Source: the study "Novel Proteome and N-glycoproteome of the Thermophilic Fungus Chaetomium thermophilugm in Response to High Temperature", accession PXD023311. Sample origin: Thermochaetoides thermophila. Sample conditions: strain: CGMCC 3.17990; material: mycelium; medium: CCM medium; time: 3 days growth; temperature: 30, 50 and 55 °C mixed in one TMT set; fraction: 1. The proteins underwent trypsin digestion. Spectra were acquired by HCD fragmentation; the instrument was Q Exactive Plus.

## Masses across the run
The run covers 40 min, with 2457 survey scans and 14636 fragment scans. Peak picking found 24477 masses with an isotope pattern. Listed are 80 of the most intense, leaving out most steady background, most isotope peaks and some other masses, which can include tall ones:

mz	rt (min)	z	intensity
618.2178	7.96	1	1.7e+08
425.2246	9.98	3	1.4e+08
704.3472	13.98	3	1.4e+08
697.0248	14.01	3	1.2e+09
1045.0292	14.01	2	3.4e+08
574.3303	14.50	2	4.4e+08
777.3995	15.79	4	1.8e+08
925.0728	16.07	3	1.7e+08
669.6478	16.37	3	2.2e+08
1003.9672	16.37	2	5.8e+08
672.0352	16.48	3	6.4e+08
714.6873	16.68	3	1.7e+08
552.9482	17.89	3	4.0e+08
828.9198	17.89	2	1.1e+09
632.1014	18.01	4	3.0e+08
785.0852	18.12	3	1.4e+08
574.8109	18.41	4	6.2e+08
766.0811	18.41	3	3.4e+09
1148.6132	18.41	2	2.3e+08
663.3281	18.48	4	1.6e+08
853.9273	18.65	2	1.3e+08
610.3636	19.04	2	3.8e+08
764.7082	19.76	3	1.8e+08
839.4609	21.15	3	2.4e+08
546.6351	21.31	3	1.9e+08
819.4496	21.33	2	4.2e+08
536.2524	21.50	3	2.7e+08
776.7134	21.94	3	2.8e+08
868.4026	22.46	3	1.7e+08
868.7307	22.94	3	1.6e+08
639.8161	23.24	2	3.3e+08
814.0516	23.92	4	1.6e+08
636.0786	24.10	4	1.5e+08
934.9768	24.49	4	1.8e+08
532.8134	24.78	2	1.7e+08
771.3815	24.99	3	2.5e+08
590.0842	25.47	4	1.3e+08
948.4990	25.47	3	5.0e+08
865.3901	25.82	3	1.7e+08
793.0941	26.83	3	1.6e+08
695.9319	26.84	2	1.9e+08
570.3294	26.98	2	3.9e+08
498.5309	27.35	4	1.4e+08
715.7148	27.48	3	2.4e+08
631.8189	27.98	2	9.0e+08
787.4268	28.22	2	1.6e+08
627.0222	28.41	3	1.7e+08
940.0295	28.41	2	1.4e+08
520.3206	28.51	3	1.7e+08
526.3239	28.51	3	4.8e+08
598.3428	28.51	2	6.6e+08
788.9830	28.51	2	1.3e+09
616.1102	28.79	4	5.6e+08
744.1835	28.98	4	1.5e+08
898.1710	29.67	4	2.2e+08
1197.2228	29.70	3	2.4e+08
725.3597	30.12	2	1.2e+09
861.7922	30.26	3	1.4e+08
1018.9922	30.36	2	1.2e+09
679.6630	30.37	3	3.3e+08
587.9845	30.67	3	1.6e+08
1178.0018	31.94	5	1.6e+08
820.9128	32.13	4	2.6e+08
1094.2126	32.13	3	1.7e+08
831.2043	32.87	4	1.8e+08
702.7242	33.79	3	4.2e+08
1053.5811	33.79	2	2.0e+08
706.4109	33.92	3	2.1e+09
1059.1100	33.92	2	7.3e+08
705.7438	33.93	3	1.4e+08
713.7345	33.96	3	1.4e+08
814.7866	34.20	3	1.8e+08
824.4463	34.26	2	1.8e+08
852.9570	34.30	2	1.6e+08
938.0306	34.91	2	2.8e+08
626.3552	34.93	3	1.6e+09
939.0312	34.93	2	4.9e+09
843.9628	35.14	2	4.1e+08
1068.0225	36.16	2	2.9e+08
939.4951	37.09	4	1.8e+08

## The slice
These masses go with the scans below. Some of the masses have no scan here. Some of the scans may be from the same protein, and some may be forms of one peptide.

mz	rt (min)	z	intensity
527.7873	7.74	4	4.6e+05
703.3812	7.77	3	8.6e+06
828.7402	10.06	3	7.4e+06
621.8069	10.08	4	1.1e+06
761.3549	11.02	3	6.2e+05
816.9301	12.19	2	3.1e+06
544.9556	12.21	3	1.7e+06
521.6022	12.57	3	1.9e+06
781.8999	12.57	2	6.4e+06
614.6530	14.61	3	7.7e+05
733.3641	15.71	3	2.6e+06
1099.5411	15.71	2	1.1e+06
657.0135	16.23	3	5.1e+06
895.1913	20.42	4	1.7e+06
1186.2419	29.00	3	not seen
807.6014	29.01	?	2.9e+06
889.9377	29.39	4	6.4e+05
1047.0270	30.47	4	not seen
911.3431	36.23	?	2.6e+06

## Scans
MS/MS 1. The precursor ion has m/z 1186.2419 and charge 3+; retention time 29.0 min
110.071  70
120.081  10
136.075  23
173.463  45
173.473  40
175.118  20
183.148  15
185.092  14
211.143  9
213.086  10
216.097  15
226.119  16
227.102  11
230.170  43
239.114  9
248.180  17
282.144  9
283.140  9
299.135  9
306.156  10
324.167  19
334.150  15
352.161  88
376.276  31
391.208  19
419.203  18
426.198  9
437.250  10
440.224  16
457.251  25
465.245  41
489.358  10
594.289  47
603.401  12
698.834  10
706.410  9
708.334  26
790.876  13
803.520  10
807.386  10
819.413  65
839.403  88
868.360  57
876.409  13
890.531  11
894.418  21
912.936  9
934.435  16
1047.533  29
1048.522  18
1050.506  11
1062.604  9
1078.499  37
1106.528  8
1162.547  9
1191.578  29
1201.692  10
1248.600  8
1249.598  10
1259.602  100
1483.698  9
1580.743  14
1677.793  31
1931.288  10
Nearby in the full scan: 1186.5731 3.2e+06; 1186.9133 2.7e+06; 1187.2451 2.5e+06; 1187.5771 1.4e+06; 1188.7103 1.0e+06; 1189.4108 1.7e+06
Proposed sequence: (ac)-ATHLENC(cam)PIIGTTNTTLPPSHPDIDFSQPGQR, probability 99%
Protein: Uncharacterized protein (CTHT_0019290, G0S315, Chaetomium thermophilum)
Fragment annotation: 175.118 = y1 +R | 457.251 = y4 +PGQ | 819.413 = y7 +FSQ | 934.435 = y8 +D | 1162.547 = y10 +DI | 1259.602 = y11 +P | 698.834 = y12++ +H | 1483.698 = y13 +S | 1580.743 = y14 +P | 790.876 = y14++ | 1677.793 = y15 +P | 839.403 = y15++ | 352.161 = b3 +(ac)-ATH | 465.245 = b4 +L | 594.289 = b5 +E | 708.334 = b6 +N | 868.360 = b7 +C(cam) | 1078.499 = b9 +PI | 1191.578 = b10 +I | 1248.600 = b11 +G | 440.224 = y4-NH3 | 334.150 = b3-H2O | 324.167 = a3 | 437.250 = a4 | 1050.506 = a9 | 183.148 = int. PI-CO | 185.092 = int. PS | 211.143 = int. PI | 213.086 = int. PD | 216.097 = int. TN | 226.119 = int. QP | 239.114 = int. TH | 282.144 = int. PPS | 283.140 = int. QPG | 419.203 = int. PPSH | 110.071 = imm H | 120.081 = imm F | 1249.598 = b11 13C

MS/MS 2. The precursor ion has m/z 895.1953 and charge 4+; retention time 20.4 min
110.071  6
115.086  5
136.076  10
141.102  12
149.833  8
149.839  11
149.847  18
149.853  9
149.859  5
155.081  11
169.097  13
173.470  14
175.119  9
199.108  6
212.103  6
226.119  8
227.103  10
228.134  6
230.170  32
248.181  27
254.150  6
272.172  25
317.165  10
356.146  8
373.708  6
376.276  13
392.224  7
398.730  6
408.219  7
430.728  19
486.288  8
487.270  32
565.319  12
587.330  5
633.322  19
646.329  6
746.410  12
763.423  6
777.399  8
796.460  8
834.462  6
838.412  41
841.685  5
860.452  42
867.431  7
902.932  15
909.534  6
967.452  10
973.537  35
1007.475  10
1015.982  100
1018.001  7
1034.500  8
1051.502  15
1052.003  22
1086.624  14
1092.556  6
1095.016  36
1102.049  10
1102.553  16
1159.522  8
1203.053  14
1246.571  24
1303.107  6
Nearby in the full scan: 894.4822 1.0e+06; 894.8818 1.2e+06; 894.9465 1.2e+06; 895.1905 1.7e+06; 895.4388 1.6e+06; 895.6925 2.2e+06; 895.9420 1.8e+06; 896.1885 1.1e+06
Proposed sequence: (tmt)-QQM(ox)LNIISSESAPEEPASETRPAAEQHEPR, probability 99%
Protein: Putative tRNA (cytidine(32)/guanosine(34)-2'-O)-methyltransferase (CTHT_0040920, G0SA41, Chaetomium thermophilum)
Fragment annotation: 175.119 = y1 +R | 272.172 = y2 +P | 1034.500 = y9 | 646.329 = y11++ +TR | 838.412 = y15++ | 902.932 = y16++ +E | 967.452 = y17++ +E | 1015.982 = y18++ +P | 1051.502 = y19++ +A | 1095.016 = y20++ +S | 1203.053 = y22++ +SE | 1246.571 = y23++ +S | 1303.107 = y24++ +I | 486.288 = b2 +(tmt)-QQ | 633.322 = b3 +M(ox) | 746.410 = b4 +L | 860.452 = b5 +N | 973.537 = b6 +I | 1086.624 = b7 +I | 1007.475 = y18-NH3++ | 909.534 = b6-CH4SO | 141.102 = int. AP-CO | 169.097 = int. AP | 199.108 = int. PE-CO | 227.103 = int. PE | 228.134 = int. LN | 356.146 = int. PEE | 110.071 = imm H | 230.170 = intact tag | 1052.003 = y19++ 13C

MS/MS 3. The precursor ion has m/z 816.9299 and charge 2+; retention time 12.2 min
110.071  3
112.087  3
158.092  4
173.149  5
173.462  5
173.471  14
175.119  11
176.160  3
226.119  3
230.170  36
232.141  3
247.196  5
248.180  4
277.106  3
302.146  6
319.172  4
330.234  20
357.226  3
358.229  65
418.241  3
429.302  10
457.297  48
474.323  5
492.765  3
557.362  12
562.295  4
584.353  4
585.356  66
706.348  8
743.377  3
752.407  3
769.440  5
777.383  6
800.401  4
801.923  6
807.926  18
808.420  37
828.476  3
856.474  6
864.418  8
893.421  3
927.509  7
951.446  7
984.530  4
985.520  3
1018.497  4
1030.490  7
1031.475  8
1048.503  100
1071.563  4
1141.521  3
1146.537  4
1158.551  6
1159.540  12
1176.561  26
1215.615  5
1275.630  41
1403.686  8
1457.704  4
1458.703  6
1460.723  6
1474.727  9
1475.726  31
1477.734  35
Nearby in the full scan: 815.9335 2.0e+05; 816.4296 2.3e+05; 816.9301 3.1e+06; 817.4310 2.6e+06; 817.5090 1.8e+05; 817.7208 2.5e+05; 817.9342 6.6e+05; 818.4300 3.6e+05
Proposed sequence: (tmt)-QVQPSSAGSGSVSGR, probability 99%
Protein: Actin interacting protein 3 C-terminal domain-containing protein (CTHT_0015710, G0S222, Chaetomium thermophilum)
Fragment annotation: 175.119 = y1 +R | 232.141 = y2 +G | 319.172 = y3 +S | 418.241 = y4 +V | 562.295 = y6 +GS | 706.348 = y8 +GS | 777.383 = y9 +A | 864.418 = y10 +S | 951.446 = y11 +S | 1048.503 = y12 +P | 1176.561 = y13 +Q | 1275.630 = y14 +V | 358.229 = b1 +(tmt)-Q | 457.297 = b2 +V | 585.356 = b3 +Q | 769.440 = b5 +PS | 856.474 = b6 +S | 927.509 = b7 +A | 984.530 = b8 +G | 1071.563 = b9 +S | 1215.615 = b11 +GS | 158.092 = y1-NH3 | 302.146 = y3-NH3 | 1030.490 = y12-H2O | 1031.475 = y12-NH3 | 1158.551 = y13-H2O | 1159.540 = y13-NH3 | 752.407 = b5-NH3 | 330.234 = a1 | 429.302 = a2 | 557.362 = a3 | 828.476 = a6 | 807.926 = precursor-H2O++ | 808.420 = precursor-NH3++ | 226.119 = int. QP | 112.087 = imm R-NH3 | 230.170 = intact tag

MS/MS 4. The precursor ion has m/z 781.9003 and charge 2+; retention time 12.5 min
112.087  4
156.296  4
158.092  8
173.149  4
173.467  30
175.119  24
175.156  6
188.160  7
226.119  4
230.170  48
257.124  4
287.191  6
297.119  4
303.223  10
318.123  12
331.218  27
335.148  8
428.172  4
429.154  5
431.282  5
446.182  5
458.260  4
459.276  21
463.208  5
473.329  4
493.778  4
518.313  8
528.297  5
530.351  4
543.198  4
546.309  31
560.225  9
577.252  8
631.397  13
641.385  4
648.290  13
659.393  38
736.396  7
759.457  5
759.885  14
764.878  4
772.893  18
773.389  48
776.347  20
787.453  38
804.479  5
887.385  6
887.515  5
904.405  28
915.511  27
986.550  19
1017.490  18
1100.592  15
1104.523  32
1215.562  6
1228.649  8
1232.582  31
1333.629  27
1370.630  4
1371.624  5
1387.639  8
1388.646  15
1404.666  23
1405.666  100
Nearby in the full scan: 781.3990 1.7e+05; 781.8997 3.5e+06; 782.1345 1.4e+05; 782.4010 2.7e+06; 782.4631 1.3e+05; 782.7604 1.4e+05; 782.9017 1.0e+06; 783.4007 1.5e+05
Proposed sequence: (tmt)-TQSIQQANQC(cam)R, probability 99%
Protein: CBM1 domain-containing protein (CTHT_0021880, G0S3N4, Chaetomium thermophilum)
Fragment annotation: 175.119 = y1 +R | 335.148 = y2 +C(cam) | 463.208 = y3 +Q | 577.252 = y4 +N | 648.290 = y5 +A | 776.347 = y6 +Q | 904.405 = y7 +Q | 1017.490 = y8 +I | 1104.523 = y9 +S | 1232.582 = y10 +Q | 331.218 = b1 +(tmt)-T | 459.276 = b2 +Q | 546.309 = b3 +S | 659.393 = b4 +I | 787.453 = b5 +Q | 915.511 = b6 +Q | 986.550 = b7 +A | 1100.592 = b8 +N | 1228.649 = b9 +Q | 158.092 = y1-NH3 | 318.123 = y2-NH3 | 446.182 = y3-NH3 | 560.225 = y4-NH3 | 887.385 = y7-NH3 | 1215.562 = y10-NH3 | 528.297 = b3-H2O | 641.385 = b4-H2O | 303.223 = a1 | 431.282 = a2 | 518.313 = a3 | 631.397 = a4 | 759.457 = a5 | 887.515 = a6 | 772.893 = precursor-H2O++ | 773.389 = precursor-NH3++ | 257.124 = int. QQ | 112.087 = imm R-NH3 | 230.170 = intact tag

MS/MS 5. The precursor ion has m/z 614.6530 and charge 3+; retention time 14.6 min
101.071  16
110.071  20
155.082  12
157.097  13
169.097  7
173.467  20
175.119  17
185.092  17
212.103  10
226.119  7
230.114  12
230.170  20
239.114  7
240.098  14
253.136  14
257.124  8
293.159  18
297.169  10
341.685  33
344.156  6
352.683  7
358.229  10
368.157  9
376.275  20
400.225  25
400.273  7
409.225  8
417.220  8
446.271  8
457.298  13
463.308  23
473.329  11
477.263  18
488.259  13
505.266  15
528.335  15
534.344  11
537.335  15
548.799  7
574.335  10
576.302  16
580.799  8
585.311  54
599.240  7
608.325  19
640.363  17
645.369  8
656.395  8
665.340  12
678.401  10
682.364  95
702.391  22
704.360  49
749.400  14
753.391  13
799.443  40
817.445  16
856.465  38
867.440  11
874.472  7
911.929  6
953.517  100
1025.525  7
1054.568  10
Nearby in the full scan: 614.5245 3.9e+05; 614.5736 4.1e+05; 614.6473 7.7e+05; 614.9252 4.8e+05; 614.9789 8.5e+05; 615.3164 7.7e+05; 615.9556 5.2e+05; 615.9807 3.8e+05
Proposed sequence: (tmt)-QM(ox)AQLGTNAPPAAGNR, probability 99%
Protein: DUF788 domain-containing protein (CTHT_0022670, G0S4F9, Chaetomium thermophilum)
Fragment annotation: 175.119 = y1 +R | 417.220 = y4 +AGN | 488.259 = y5 +A | 585.311 = y6 +P | 293.159 = y6++ | 682.364 = y7 +P | 341.685 = y7++ | 867.440 = y9 +NA | 358.229 = b1 +(tmt)-Q | 505.266 = b2 +M(ox) | 576.302 = b3 +A | 704.360 = b4 +Q | 817.445 = b5 +L | 874.472 = b6 +G | 665.340 = y7-NH3 | 640.363 = b4-CH4SO | 169.097 = int. AP | 344.156 = int. GTNA | 101.071 = imm Q | 230.170 = intact tag

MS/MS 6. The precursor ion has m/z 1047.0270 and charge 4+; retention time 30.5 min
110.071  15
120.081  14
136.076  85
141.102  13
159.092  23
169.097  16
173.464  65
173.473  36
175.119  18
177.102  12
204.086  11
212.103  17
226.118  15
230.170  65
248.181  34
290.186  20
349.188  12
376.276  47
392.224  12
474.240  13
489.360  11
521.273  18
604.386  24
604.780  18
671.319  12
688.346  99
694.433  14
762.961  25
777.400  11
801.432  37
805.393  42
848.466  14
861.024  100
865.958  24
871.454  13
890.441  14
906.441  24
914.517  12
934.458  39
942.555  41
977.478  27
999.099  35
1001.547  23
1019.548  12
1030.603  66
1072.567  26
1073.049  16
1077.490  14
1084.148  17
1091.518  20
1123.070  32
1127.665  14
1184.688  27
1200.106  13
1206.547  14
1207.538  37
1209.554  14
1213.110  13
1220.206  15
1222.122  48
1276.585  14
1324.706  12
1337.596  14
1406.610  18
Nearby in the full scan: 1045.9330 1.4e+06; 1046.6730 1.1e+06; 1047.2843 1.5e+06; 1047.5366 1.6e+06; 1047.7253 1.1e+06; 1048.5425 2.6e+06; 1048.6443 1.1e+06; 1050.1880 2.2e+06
Proposed sequence: (tmt)-VDGETGSSDAQPK(tmt)PSTQTPTPPATATMASILPPSMTR at M+1, probability 85%
Protein: Uncharacterized protein (CTHT_0020530, G0S3C6, Chaetomium thermophilum)
Fragment annotation: 175.119 = y1 +R | 688.346 = y6 | 801.432 = y7 +L | 914.517 = y8 +I | 1001.547 = y9 +S | 871.454 = y17++ | 1077.490 = b9 | 1276.585 = b11 +AQ | 865.958 = b13++ +PK(tmt) | 1123.070 = b18++ | 1222.122 = b20++ +PT | 671.319 = y6-NH3 | 1213.110 = b20-H2O++ | 230.170 = intact tag

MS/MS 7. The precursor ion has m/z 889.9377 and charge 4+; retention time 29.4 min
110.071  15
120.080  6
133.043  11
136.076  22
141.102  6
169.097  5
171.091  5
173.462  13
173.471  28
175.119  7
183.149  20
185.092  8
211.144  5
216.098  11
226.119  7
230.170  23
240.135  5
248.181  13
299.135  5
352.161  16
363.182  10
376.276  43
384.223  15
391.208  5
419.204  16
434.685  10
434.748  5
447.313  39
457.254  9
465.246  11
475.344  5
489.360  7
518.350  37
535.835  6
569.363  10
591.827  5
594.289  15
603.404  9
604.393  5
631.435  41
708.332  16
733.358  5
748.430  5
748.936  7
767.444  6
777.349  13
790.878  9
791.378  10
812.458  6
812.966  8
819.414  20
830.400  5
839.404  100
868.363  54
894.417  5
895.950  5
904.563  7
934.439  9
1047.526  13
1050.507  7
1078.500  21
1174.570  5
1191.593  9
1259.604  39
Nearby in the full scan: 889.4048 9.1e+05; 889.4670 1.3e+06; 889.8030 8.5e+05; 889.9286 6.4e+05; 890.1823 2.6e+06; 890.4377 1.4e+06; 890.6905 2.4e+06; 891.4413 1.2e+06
Same neutral mass as scan 1, in a different charge state and at about the same time. Shared peaks include that scan's b10, y1, y4, y7, y8, y11, y14++ and y15++.
Proposed sequence: (ac)-ATHLENC(cam)PIIGTTNTTLPPSHPDIDFSQPGQR, probability 99%
Protein: Uncharacterized protein (CTHT_0019290, G0S315, Chaetomium thermophilum)
Fragment annotation: 175.119 = y1 +R | 457.254 = y4 +PGQ | 819.414 = y7 +FSQ | 934.439 = y8 +D | 1047.526 = y9 +I | 1259.604 = y11 +PD | 790.878 = y14++ +PSH | 839.404 = y15++ +P | 895.950 = y16++ +L | 352.161 = b3 +(ac)-ATH | 465.246 = b4 +L | 594.289 = b5 +E | 708.332 = b6 +N | 868.363 = b7 +C(cam) | 434.685 = b7++ | 1078.500 = b9 +PI | 1191.593 = b10 +I | 830.400 = y15-H2O++ | 1050.507 = a9 | 183.149 = int. PI-CO | 185.092 = int. PS | 211.144 = int. PI | 216.098 = int. TN | 226.119 = int. QP | 419.204 = int. PPSH | 110.071 = imm H | 120.080 = imm F | 133.043 = imm C(cam) | 791.378 = y14++ 13C

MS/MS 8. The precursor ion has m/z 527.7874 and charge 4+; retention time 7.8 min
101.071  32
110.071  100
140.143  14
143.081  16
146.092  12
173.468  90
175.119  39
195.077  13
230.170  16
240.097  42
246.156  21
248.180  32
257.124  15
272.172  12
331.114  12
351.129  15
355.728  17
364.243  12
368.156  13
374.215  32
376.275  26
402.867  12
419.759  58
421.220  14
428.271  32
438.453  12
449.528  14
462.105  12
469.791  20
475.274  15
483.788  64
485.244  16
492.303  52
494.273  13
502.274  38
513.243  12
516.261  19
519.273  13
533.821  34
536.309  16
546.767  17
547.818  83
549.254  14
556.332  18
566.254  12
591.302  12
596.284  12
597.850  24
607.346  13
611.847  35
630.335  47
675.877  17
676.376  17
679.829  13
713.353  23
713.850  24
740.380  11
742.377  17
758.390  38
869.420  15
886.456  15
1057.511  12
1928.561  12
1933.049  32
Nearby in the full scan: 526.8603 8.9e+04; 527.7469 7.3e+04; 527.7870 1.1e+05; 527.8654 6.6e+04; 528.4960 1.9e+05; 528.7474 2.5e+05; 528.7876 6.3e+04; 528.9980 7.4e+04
Proposed sequence: (tmt)-RPVQQQQQQQQQQAR, probability 99%
Protein: BHLH domain-containing protein (CTHT_0009950, G0S0G6, Chaetomium thermophilum)
Fragment annotation: 175.119 = y1 +R | 246.156 = y2 +A | 374.215 = y3 +Q | 502.274 = y4 +Q | 630.335 = y5 +Q | 758.390 = y6 +Q | 886.456 = y7 +Q | 355.728 = b4++ | 419.759 = b5++ +Q | 483.788 = b6++ +Q | 547.818 = b7++ +Q | 611.847 = b8++ +Q | 675.877 = b9++ +Q | 485.244 = y4-NH3 | 869.420 = y7-NH3 | 475.274 = b6-NH3++ | 513.243 = int. QQQQ | 101.071 = imm Q | 230.170 = intact tag | 676.376 = b9++ 13C

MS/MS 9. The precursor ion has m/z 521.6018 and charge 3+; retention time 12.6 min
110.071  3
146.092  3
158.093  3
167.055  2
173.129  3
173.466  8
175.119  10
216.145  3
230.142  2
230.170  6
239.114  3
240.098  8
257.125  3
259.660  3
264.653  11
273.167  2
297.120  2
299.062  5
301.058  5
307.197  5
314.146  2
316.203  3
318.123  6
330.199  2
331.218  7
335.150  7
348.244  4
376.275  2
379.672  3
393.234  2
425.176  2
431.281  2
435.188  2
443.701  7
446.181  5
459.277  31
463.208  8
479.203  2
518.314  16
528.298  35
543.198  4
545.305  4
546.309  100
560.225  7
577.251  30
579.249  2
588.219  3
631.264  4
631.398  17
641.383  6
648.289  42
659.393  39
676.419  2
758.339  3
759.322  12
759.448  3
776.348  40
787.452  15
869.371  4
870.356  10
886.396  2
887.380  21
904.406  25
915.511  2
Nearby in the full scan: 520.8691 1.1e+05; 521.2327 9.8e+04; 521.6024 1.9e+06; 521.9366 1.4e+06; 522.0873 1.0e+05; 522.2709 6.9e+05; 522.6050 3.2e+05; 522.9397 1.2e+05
The same neutral mass as scan 4, at another charge and at about the same time. Shared peaks include that scan's b6, y1, y2, y3, y4, y5, y6 and y7.
Proposed sequence: (tmt)-TQSIQQANQC(cam)R, probability 99%
Protein: CBM1 domain-containing protein (CTHT_0021880, G0S3N4, Chaetomium thermophilum)
Fragment annotation: 175.119 = y1 +R | 335.150 = y2 +C(cam) | 463.208 = y3 +Q | 577.251 = y4 +N | 648.289 = y5 +A | 776.348 = y6 +Q | 904.406 = y7 +Q | 331.218 = b1 +(tmt)-T | 459.277 = b2 +Q | 546.309 = b3 +S | 659.393 = b4 +I | 787.452 = b5 +Q | 915.511 = b6 +Q | 158.093 = y1-NH3 | 318.123 = y2-NH3 | 446.181 = y3-NH3 | 560.225 = y4-NH3 | 631.264 = y5-NH3 | 759.322 = y6-NH3 | 887.380 = y7-NH3 | 528.298 = b3-H2O | 641.383 = b4-H2O | 431.281 = a2 | 518.314 = a3 | 631.398 = a4 | 257.125 = int. QQ | 314.146 = int. QAN | 230.170 = intact tag

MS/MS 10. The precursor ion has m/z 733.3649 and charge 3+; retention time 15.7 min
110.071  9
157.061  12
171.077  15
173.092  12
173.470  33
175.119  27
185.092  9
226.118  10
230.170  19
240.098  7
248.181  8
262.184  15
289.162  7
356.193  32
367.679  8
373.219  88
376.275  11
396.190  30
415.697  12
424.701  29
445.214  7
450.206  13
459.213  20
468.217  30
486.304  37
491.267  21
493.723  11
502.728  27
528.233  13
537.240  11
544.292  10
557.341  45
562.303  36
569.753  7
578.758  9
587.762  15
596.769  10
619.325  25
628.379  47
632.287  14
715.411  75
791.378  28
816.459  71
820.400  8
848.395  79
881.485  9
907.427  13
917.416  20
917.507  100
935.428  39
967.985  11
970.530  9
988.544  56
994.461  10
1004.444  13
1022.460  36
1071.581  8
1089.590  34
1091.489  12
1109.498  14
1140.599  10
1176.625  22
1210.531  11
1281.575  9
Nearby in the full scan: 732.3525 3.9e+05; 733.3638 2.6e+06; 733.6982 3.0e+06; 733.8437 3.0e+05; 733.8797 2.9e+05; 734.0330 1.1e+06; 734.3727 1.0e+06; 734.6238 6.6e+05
Proposed sequence: (tmt)-SSSAGDGGSSSTATTSAALPTR, probability 99%
Protein: Type 2C protein phosphatase-like protein (CTHT_0005940, G0RY99, Chaetomium thermophilum)
Fragment annotation: 175.119 = y1 +R | 373.219 = y3 +PT | 486.304 = y4 +L | 557.341 = y5 +A | 628.379 = y6 +A | 715.411 = y7 +S | 816.459 = y8 +T | 917.507 = y9 +T | 988.544 = y10 +A | 1089.590 = y11 +T | 1176.625 = y12 +S | 491.267 = b3 +(tmt)-SSS | 562.303 = b4 +A | 619.325 = b5 +G | 791.378 = b7 +DG | 848.395 = b8 +G | 935.428 = b9 +S | 1022.460 = b10 +S | 1109.498 = b11 +S | 1210.531 = b12 +T | 1281.575 = b13 +A | 356.193 = y3-NH3 | 970.530 = y10-H2O | 1071.581 = y11-H2O | 544.292 = b4-H2O | 917.416 = b9-H2O | 1004.444 = b10-H2O | 1091.489 = b11-H2O | 820.400 = a8 | 907.427 = a9 | 994.461 = a10 | 173.092 = int. TA | 230.170 = intact tag

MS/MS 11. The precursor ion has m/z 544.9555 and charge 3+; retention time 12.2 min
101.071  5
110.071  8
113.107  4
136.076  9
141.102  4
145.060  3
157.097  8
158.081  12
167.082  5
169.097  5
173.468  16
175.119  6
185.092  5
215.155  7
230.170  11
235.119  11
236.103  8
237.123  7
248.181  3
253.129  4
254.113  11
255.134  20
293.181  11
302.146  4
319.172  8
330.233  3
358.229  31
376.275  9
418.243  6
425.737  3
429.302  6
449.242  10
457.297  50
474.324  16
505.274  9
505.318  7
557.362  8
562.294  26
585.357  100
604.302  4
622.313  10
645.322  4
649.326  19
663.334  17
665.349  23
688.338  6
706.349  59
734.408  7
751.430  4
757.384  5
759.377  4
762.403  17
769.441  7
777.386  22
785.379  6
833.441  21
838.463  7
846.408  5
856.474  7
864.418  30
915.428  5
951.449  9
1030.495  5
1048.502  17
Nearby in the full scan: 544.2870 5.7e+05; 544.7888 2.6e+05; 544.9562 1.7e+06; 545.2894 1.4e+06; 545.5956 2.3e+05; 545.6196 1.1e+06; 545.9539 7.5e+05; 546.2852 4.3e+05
Same neutral mass as scan 3, in a different charge state and at about the same time. Recurring here: scan 3's y3, y4, y6, y8, y9, y10, y11 and y12.
Proposed sequence: (tmt)-QVQPSSAGSGSVSGR, probability 99%
Protein: Actin interacting protein 3 C-terminal domain-containing protein (CTHT_0015710, G0S222, Chaetomium thermophilum)
Fragment annotation: 175.119 = y1 +R | 319.172 = y3 +SG | 418.243 = y4 +V | 505.274 = y5 +S | 562.294 = y6 +G | 649.326 = y7 +S | 706.349 = y8 +G | 777.386 = y9 +A | 864.418 = y10 +S | 951.449 = y11 +S | 1048.502 = y12 +P | 358.229 = b1 +(tmt)-Q | 457.297 = b2 +V | 585.357 = b3 +Q | 769.441 = b5 +PS | 856.474 = b6 +S | 302.146 = y3-NH3 | 688.338 = y8-H2O | 759.377 = y9-H2O | 846.408 = y10-H2O | 1030.495 = y12-H2O | 751.430 = b5-H2O | 838.463 = b6-H2O | 330.233 = a1 | 429.302 = a2 | 557.362 = a3 | 145.060 = int. GS | 157.097 = int. PS-CO | 167.082 = int. PS-H2O | 185.092 = int. PS | 101.071 = imm Q | 230.170 = intact tag

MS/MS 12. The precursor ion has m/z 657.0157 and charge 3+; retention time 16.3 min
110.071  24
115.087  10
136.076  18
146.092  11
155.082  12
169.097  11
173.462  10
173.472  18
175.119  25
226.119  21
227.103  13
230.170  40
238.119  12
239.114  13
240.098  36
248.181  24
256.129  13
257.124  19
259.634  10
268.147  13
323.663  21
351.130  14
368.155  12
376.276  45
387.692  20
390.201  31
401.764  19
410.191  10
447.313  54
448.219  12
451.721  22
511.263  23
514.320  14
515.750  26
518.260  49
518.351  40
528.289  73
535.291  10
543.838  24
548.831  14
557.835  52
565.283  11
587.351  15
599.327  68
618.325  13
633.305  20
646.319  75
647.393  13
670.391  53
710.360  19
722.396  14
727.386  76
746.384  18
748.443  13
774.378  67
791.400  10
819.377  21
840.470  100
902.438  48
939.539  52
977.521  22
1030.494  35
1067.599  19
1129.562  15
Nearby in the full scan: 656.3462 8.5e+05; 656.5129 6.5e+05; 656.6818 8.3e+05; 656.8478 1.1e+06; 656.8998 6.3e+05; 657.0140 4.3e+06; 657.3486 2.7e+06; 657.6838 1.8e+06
Proposed sequence: (tmt)-C(cam)QQQQQVLQAPQQR, probability 99%
Protein: BHLH domain-containing protein (CTHT_0009950, G0S0G6, Chaetomium thermophilum)
Fragment annotation: 175.119 = y1 +R | 528.289 = y4 +PQQ | 599.327 = y5 +A | 727.386 = y6 +Q | 840.470 = y7 +L | 939.539 = y8 +V | 1067.599 = y9 +Q | 390.201 = b1 +(tmt)-C(cam) | 518.260 = b2 +Q | 646.319 = b3 +Q | 774.378 = b4 +Q | 902.438 = b5 +Q | 1030.494 = b6 +Q | 1129.562 = b7 +V | 511.263 = y4-NH3 | 710.360 = y6-NH3 | 618.325 = a3 | 746.384 = a4 | 169.097 = int. AP | 226.119 = int. PQ | 257.124 = int. QQ | 230.170 = intact tag

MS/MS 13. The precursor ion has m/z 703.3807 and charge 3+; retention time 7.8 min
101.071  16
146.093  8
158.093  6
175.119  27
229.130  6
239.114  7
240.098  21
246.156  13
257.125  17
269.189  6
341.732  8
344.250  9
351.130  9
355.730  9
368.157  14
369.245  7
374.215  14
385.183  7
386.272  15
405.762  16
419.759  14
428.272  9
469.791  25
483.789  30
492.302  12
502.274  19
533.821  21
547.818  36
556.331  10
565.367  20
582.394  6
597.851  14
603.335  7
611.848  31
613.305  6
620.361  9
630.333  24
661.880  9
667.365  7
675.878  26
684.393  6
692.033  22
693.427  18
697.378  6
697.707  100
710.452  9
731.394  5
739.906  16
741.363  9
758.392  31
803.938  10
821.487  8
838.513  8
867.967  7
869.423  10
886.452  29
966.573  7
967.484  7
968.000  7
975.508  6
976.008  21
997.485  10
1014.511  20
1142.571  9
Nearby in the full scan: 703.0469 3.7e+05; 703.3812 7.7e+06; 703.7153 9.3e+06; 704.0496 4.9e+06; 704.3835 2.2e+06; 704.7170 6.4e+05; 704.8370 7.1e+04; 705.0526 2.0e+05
Same neutral mass as scan 8, at another charge and at about the same time. Shared peaks include scan 8's b9++, y1, y2, y3, y4, y5, y6 and y7.
Proposed sequence: (tmt)-RPVQQQQQQQQQQAR, probability 99%
Protein: BHLH domain-containing protein (CTHT_0009950, G0S0G6, Chaetomium thermophilum)
Fragment annotation: 175.119 = y1 +R | 246.156 = y2 +A | 374.215 = y3 +Q | 502.274 = y4 +Q | 630.333 = y5 +Q | 758.392 = y6 +Q | 886.452 = y7 +Q | 1014.511 = y8 +Q | 1142.571 = y9 +Q | 386.272 = b1 +(tmt)-R | 582.394 = b3 +PV | 710.452 = b4 +Q | 355.730 = b4++ | 838.513 = b5 +Q | 419.759 = b5++ | 966.573 = b6 +Q | 483.789 = b6++ | 547.818 = b7++ +Q | 611.848 = b8++ +Q | 675.878 = b9++ +Q | 739.906 = b10++ +Q | 803.938 = b11++ +Q | 867.967 = b12++ +Q | 158.093 = y1-NH3 | 229.130 = y2-NH3 | 613.305 = y5-NH3 | 741.363 = y6-NH3 | 869.423 = y7-NH3 | 997.485 = y8-NH3 | 565.367 = b3-NH3 | 693.427 = b4-NH3 | 821.487 = b5-NH3 | 603.335 = b8-NH3++ | 667.365 = b9-NH3++ | 731.394 = b10-NH3++ | 697.378 = precursor-H2O+++ | 697.707 = precursor-NH3+++ | 257.125 = int. QQ | 385.183 = int. QQQ | 101.071 = imm Q

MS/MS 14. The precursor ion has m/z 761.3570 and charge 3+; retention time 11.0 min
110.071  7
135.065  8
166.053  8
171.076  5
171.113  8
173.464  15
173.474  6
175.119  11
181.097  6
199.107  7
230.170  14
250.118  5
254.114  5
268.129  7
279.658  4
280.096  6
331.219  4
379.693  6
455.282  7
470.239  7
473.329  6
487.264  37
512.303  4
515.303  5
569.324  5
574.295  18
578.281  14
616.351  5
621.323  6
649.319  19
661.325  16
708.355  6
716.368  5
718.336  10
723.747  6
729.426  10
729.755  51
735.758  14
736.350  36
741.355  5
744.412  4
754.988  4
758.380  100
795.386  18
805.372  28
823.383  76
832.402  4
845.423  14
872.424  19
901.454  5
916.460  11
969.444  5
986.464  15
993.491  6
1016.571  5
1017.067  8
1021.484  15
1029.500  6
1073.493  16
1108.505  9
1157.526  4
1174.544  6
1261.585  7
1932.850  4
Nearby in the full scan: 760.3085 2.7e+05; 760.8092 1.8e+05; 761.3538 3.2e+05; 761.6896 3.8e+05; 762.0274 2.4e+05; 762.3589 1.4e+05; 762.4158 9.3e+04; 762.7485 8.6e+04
Proposed sequence: (tmt)-STC(cam)ASSPTSTSNNPSSPSQR, probability 99%
Protein: DUF676 domain-containing protein (CTHT_0033670, G0S5U7, Chaetomium thermophilum)
Fragment annotation: 175.119 = y1 +R | 487.264 = y4 +PSQ | 574.295 = y5 +S | 661.325 = y6 +S | 758.380 = y7 +P | 379.693 = y7++ | 872.424 = y8 +N | 986.464 = y9 +N | 1073.493 = y10 +S | 1174.544 = y11 +T | 1261.585 = y12 +S | 578.281 = b3 +(tmt)-STC(cam) | 649.319 = b4 +A | 736.350 = b5 +S | 823.383 = b6 +S | 1021.484 = b8 +PT | 1108.505 = b9 +S | 470.239 = y4-NH3 | 741.355 = y7-NH3 | 969.444 = y9-NH3 | 1157.526 = y11-NH3 | 718.336 = b5-H2O | 805.372 = b6-H2O | 621.323 = a4 | 708.355 = a5 | 795.386 = a6 | 993.491 = a8 | 171.113 = int. PT-CO | 181.097 = int. PT-H2O | 199.107 = int. PT | 230.170 = intact tag

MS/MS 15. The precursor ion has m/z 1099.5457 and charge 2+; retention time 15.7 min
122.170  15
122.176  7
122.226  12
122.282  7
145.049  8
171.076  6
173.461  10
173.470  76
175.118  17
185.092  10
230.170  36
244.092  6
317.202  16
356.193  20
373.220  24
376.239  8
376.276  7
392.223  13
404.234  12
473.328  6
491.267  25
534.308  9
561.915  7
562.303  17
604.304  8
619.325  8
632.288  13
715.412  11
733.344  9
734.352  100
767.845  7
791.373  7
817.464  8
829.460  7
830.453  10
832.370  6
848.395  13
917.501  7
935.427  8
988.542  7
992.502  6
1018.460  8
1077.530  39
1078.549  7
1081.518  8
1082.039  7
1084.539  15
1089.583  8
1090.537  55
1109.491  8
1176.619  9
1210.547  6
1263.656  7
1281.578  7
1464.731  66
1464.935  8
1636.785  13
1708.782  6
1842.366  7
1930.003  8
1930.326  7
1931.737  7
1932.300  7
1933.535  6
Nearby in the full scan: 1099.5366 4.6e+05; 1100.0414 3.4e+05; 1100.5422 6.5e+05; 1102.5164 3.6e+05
Same neutral mass as scan 10, at another charge and at about the same time. The peaks in common include scan 10's b13, y1, y3, y7, y9, y10, y11 and y12.
Proposed sequence: (tmt)-SSSAGDGGSSSTATTSAALPTR, probability 99%
Protein: Type 2C protein phosphatase-like protein (CTHT_0005940, G0RY99, Chaetomium thermophilum)
Fragment annotation: 175.118 = y1 +R | 373.220 = y3 +PT | 715.412 = y7 | 917.501 = y9 +TT | 988.542 = y10 +A | 1089.583 = y11 +T | 1176.619 = y12 +S | 1263.656 = y13 +S | 1464.731 = y16 +GGS | 1636.785 = y18 +GD | 317.202 = b1 +(tmt)-S | 404.234 = b2 +S | 491.267 = b3 +S | 562.303 = b4 +A | 619.325 = b5 +G | 734.352 = b6 +D | 791.373 = b7 +G | 848.395 = b8 +G | 935.427 = b9 +S | 1109.491 = b11 +SS | 1210.547 = b12 +T | 1281.578 = b13 +A | 356.193 = y3-NH3 | 376.239 = a2 | 534.308 = a4 | 1090.537 = precursor-H2O++ | 244.092 = int. AGD | 230.170 = intact tag

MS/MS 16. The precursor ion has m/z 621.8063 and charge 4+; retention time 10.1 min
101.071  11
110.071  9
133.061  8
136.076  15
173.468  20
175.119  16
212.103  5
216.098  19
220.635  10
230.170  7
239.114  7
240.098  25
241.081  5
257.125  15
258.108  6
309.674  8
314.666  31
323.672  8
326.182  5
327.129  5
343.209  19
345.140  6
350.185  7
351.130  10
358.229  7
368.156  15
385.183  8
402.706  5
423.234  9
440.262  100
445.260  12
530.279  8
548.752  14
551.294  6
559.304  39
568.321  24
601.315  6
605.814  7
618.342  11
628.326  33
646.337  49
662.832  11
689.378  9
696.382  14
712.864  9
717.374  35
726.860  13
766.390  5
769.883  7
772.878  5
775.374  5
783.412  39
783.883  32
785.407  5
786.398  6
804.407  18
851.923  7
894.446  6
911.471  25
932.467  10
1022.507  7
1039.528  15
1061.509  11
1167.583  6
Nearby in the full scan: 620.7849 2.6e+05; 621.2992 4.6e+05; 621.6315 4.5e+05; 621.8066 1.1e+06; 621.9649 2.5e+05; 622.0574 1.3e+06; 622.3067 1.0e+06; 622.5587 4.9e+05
Proposed sequence: (tmt)-AGSNSASQEQQQQQSQQPPAR, probability 99%
Protein: Putative GTP binding protein (CTHT_0027820, G0S788, Chaetomium thermophilum)
Fragment annotation: 175.119 = y1 +R | 343.209 = y3 +PA | 440.262 = y4 +P | 220.635 = y4++ | 568.321 = y5 +Q | 696.382 = y6 +Q | 783.412 = y7 +S | 911.471 = y8 +Q | 1039.528 = y9 +Q | 1167.583 = y10 +Q | 358.229 = b2 +(tmt)-AG | 445.260 = b3 +S | 559.304 = b4 +N | 646.337 = b5 +S | 717.374 = b6 +A | 804.407 = b7 +S | 932.467 = b8 +Q | 1061.509 = b9 +E | 326.182 = y3-NH3 | 423.234 = y4-NH3 | 551.294 = y5-NH3 | 766.390 = y7-NH3 | 894.446 = y8-NH3 | 1022.507 = y9-NH3 | 628.326 = b5-H2O | 786.398 = b7-H2O | 618.342 = a5 | 689.378 = a6 | 216.098 = int. SQ | 240.098 = int. QE-H2O | 257.125 = int. QQ | 258.108 = int. QE | 327.129 = int. SQE-H2O | 345.140 = int. SQE | 385.183 = int. QQQ | 101.071 = imm Q | 230.170 = intact tag

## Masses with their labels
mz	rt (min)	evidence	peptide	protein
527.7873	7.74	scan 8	(tmt)-RPVQQQQQQQQQQAR	BHLH domain-containing protein (G0S0G6)
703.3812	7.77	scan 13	(tmt)-RPVQQQQQQQQQQAR	BHLH domain-containing protein (G0S0G6)
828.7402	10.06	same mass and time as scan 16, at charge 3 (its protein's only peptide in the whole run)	(tmt)-AGSNSASQEQQQQQSQQPPAR	Putative GTP binding protein (G0S788) (rests on one peptide)
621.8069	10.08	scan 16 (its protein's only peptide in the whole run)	(tmt)-AGSNSASQEQQQQQSQQPPAR	Putative GTP binding protein (G0S788) (rests on one peptide)
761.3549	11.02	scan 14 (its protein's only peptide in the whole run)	(tmt)-STC(cam)ASSPTSTSNNPSSPSQR	DUF676 domain-containing protein (G0S5U7) (rests on one peptide)
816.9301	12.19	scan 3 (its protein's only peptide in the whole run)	(tmt)-QVQPSSAGSGSVSGR	Actin interacting protein 3 C-terminal domain-containing protein (G0S222) (rests on one peptide)
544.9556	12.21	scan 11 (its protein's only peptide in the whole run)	(tmt)-QVQPSSAGSGSVSGR	Actin interacting protein 3 C-terminal domain-containing protein (G0S222) (rests on one peptide)
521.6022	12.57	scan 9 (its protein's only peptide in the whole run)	(tmt)-TQSIQQANQC(cam)R	CBM1 domain-containing protein (G0S3N4) (rests on one peptide)
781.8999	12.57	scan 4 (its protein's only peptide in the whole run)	(tmt)-TQSIQQANQC(cam)R	CBM1 domain-containing protein (G0S3N4) (rests on one peptide)
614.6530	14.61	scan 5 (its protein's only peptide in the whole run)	(tmt)-QM(ox)AQLGTNAPPAAGNR	DUF788 domain-containing protein (G0S4F9) (rests on one peptide)
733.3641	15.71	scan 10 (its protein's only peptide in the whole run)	(tmt)-SSSAGDGGSSSTATTSAALPTR	Type 2C protein phosphatase-like protein (G0RY99) (rests on one peptide)
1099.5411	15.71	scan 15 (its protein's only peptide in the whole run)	(tmt)-SSSAGDGGSSSTATTSAALPTR	Type 2C protein phosphatase-like protein (G0RY99) (rests on one peptide)
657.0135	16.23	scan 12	(tmt)-C(cam)QQQQQVLQAPQQR	BHLH domain-containing protein (G0S0G6)
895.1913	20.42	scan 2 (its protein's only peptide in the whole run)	(tmt)-QQM(ox)LNIISSESAPEEPASETRPAAEQHEPR	Putative tRNA (cytidine(32)/guanosine(34)-2'-O)-methyltransferase (G0SA41) (rests on one peptide)
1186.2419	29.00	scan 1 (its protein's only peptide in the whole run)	(ac)-ATHLENC(cam)PIIGTTNTTLPPSHPDIDFSQPGQR	Uncharacterized protein (G0S315) (rests on one peptide)
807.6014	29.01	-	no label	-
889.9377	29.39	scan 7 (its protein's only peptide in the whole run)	(ac)-ATHLENC(cam)PIIGTTNTTLPPSHPDIDFSQPGQR	Uncharacterized protein (G0S315) (rests on one peptide)
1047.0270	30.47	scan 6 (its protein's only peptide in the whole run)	(tmt)-VDGETGSSDAQPK(tmt)PSTQTPTPPATATMASILPPSMTR at M+1	Uncharacterized protein (G0S3C6) (rests on one peptide)
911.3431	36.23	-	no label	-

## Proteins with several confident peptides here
- Scans 8, 12 and 13: 2 peptides of BHLH domain-containing protein (CTHT_0009950, G0S0G6, Chaetomium thermophilum). These scans cover residues 187-215 of its 329 residues.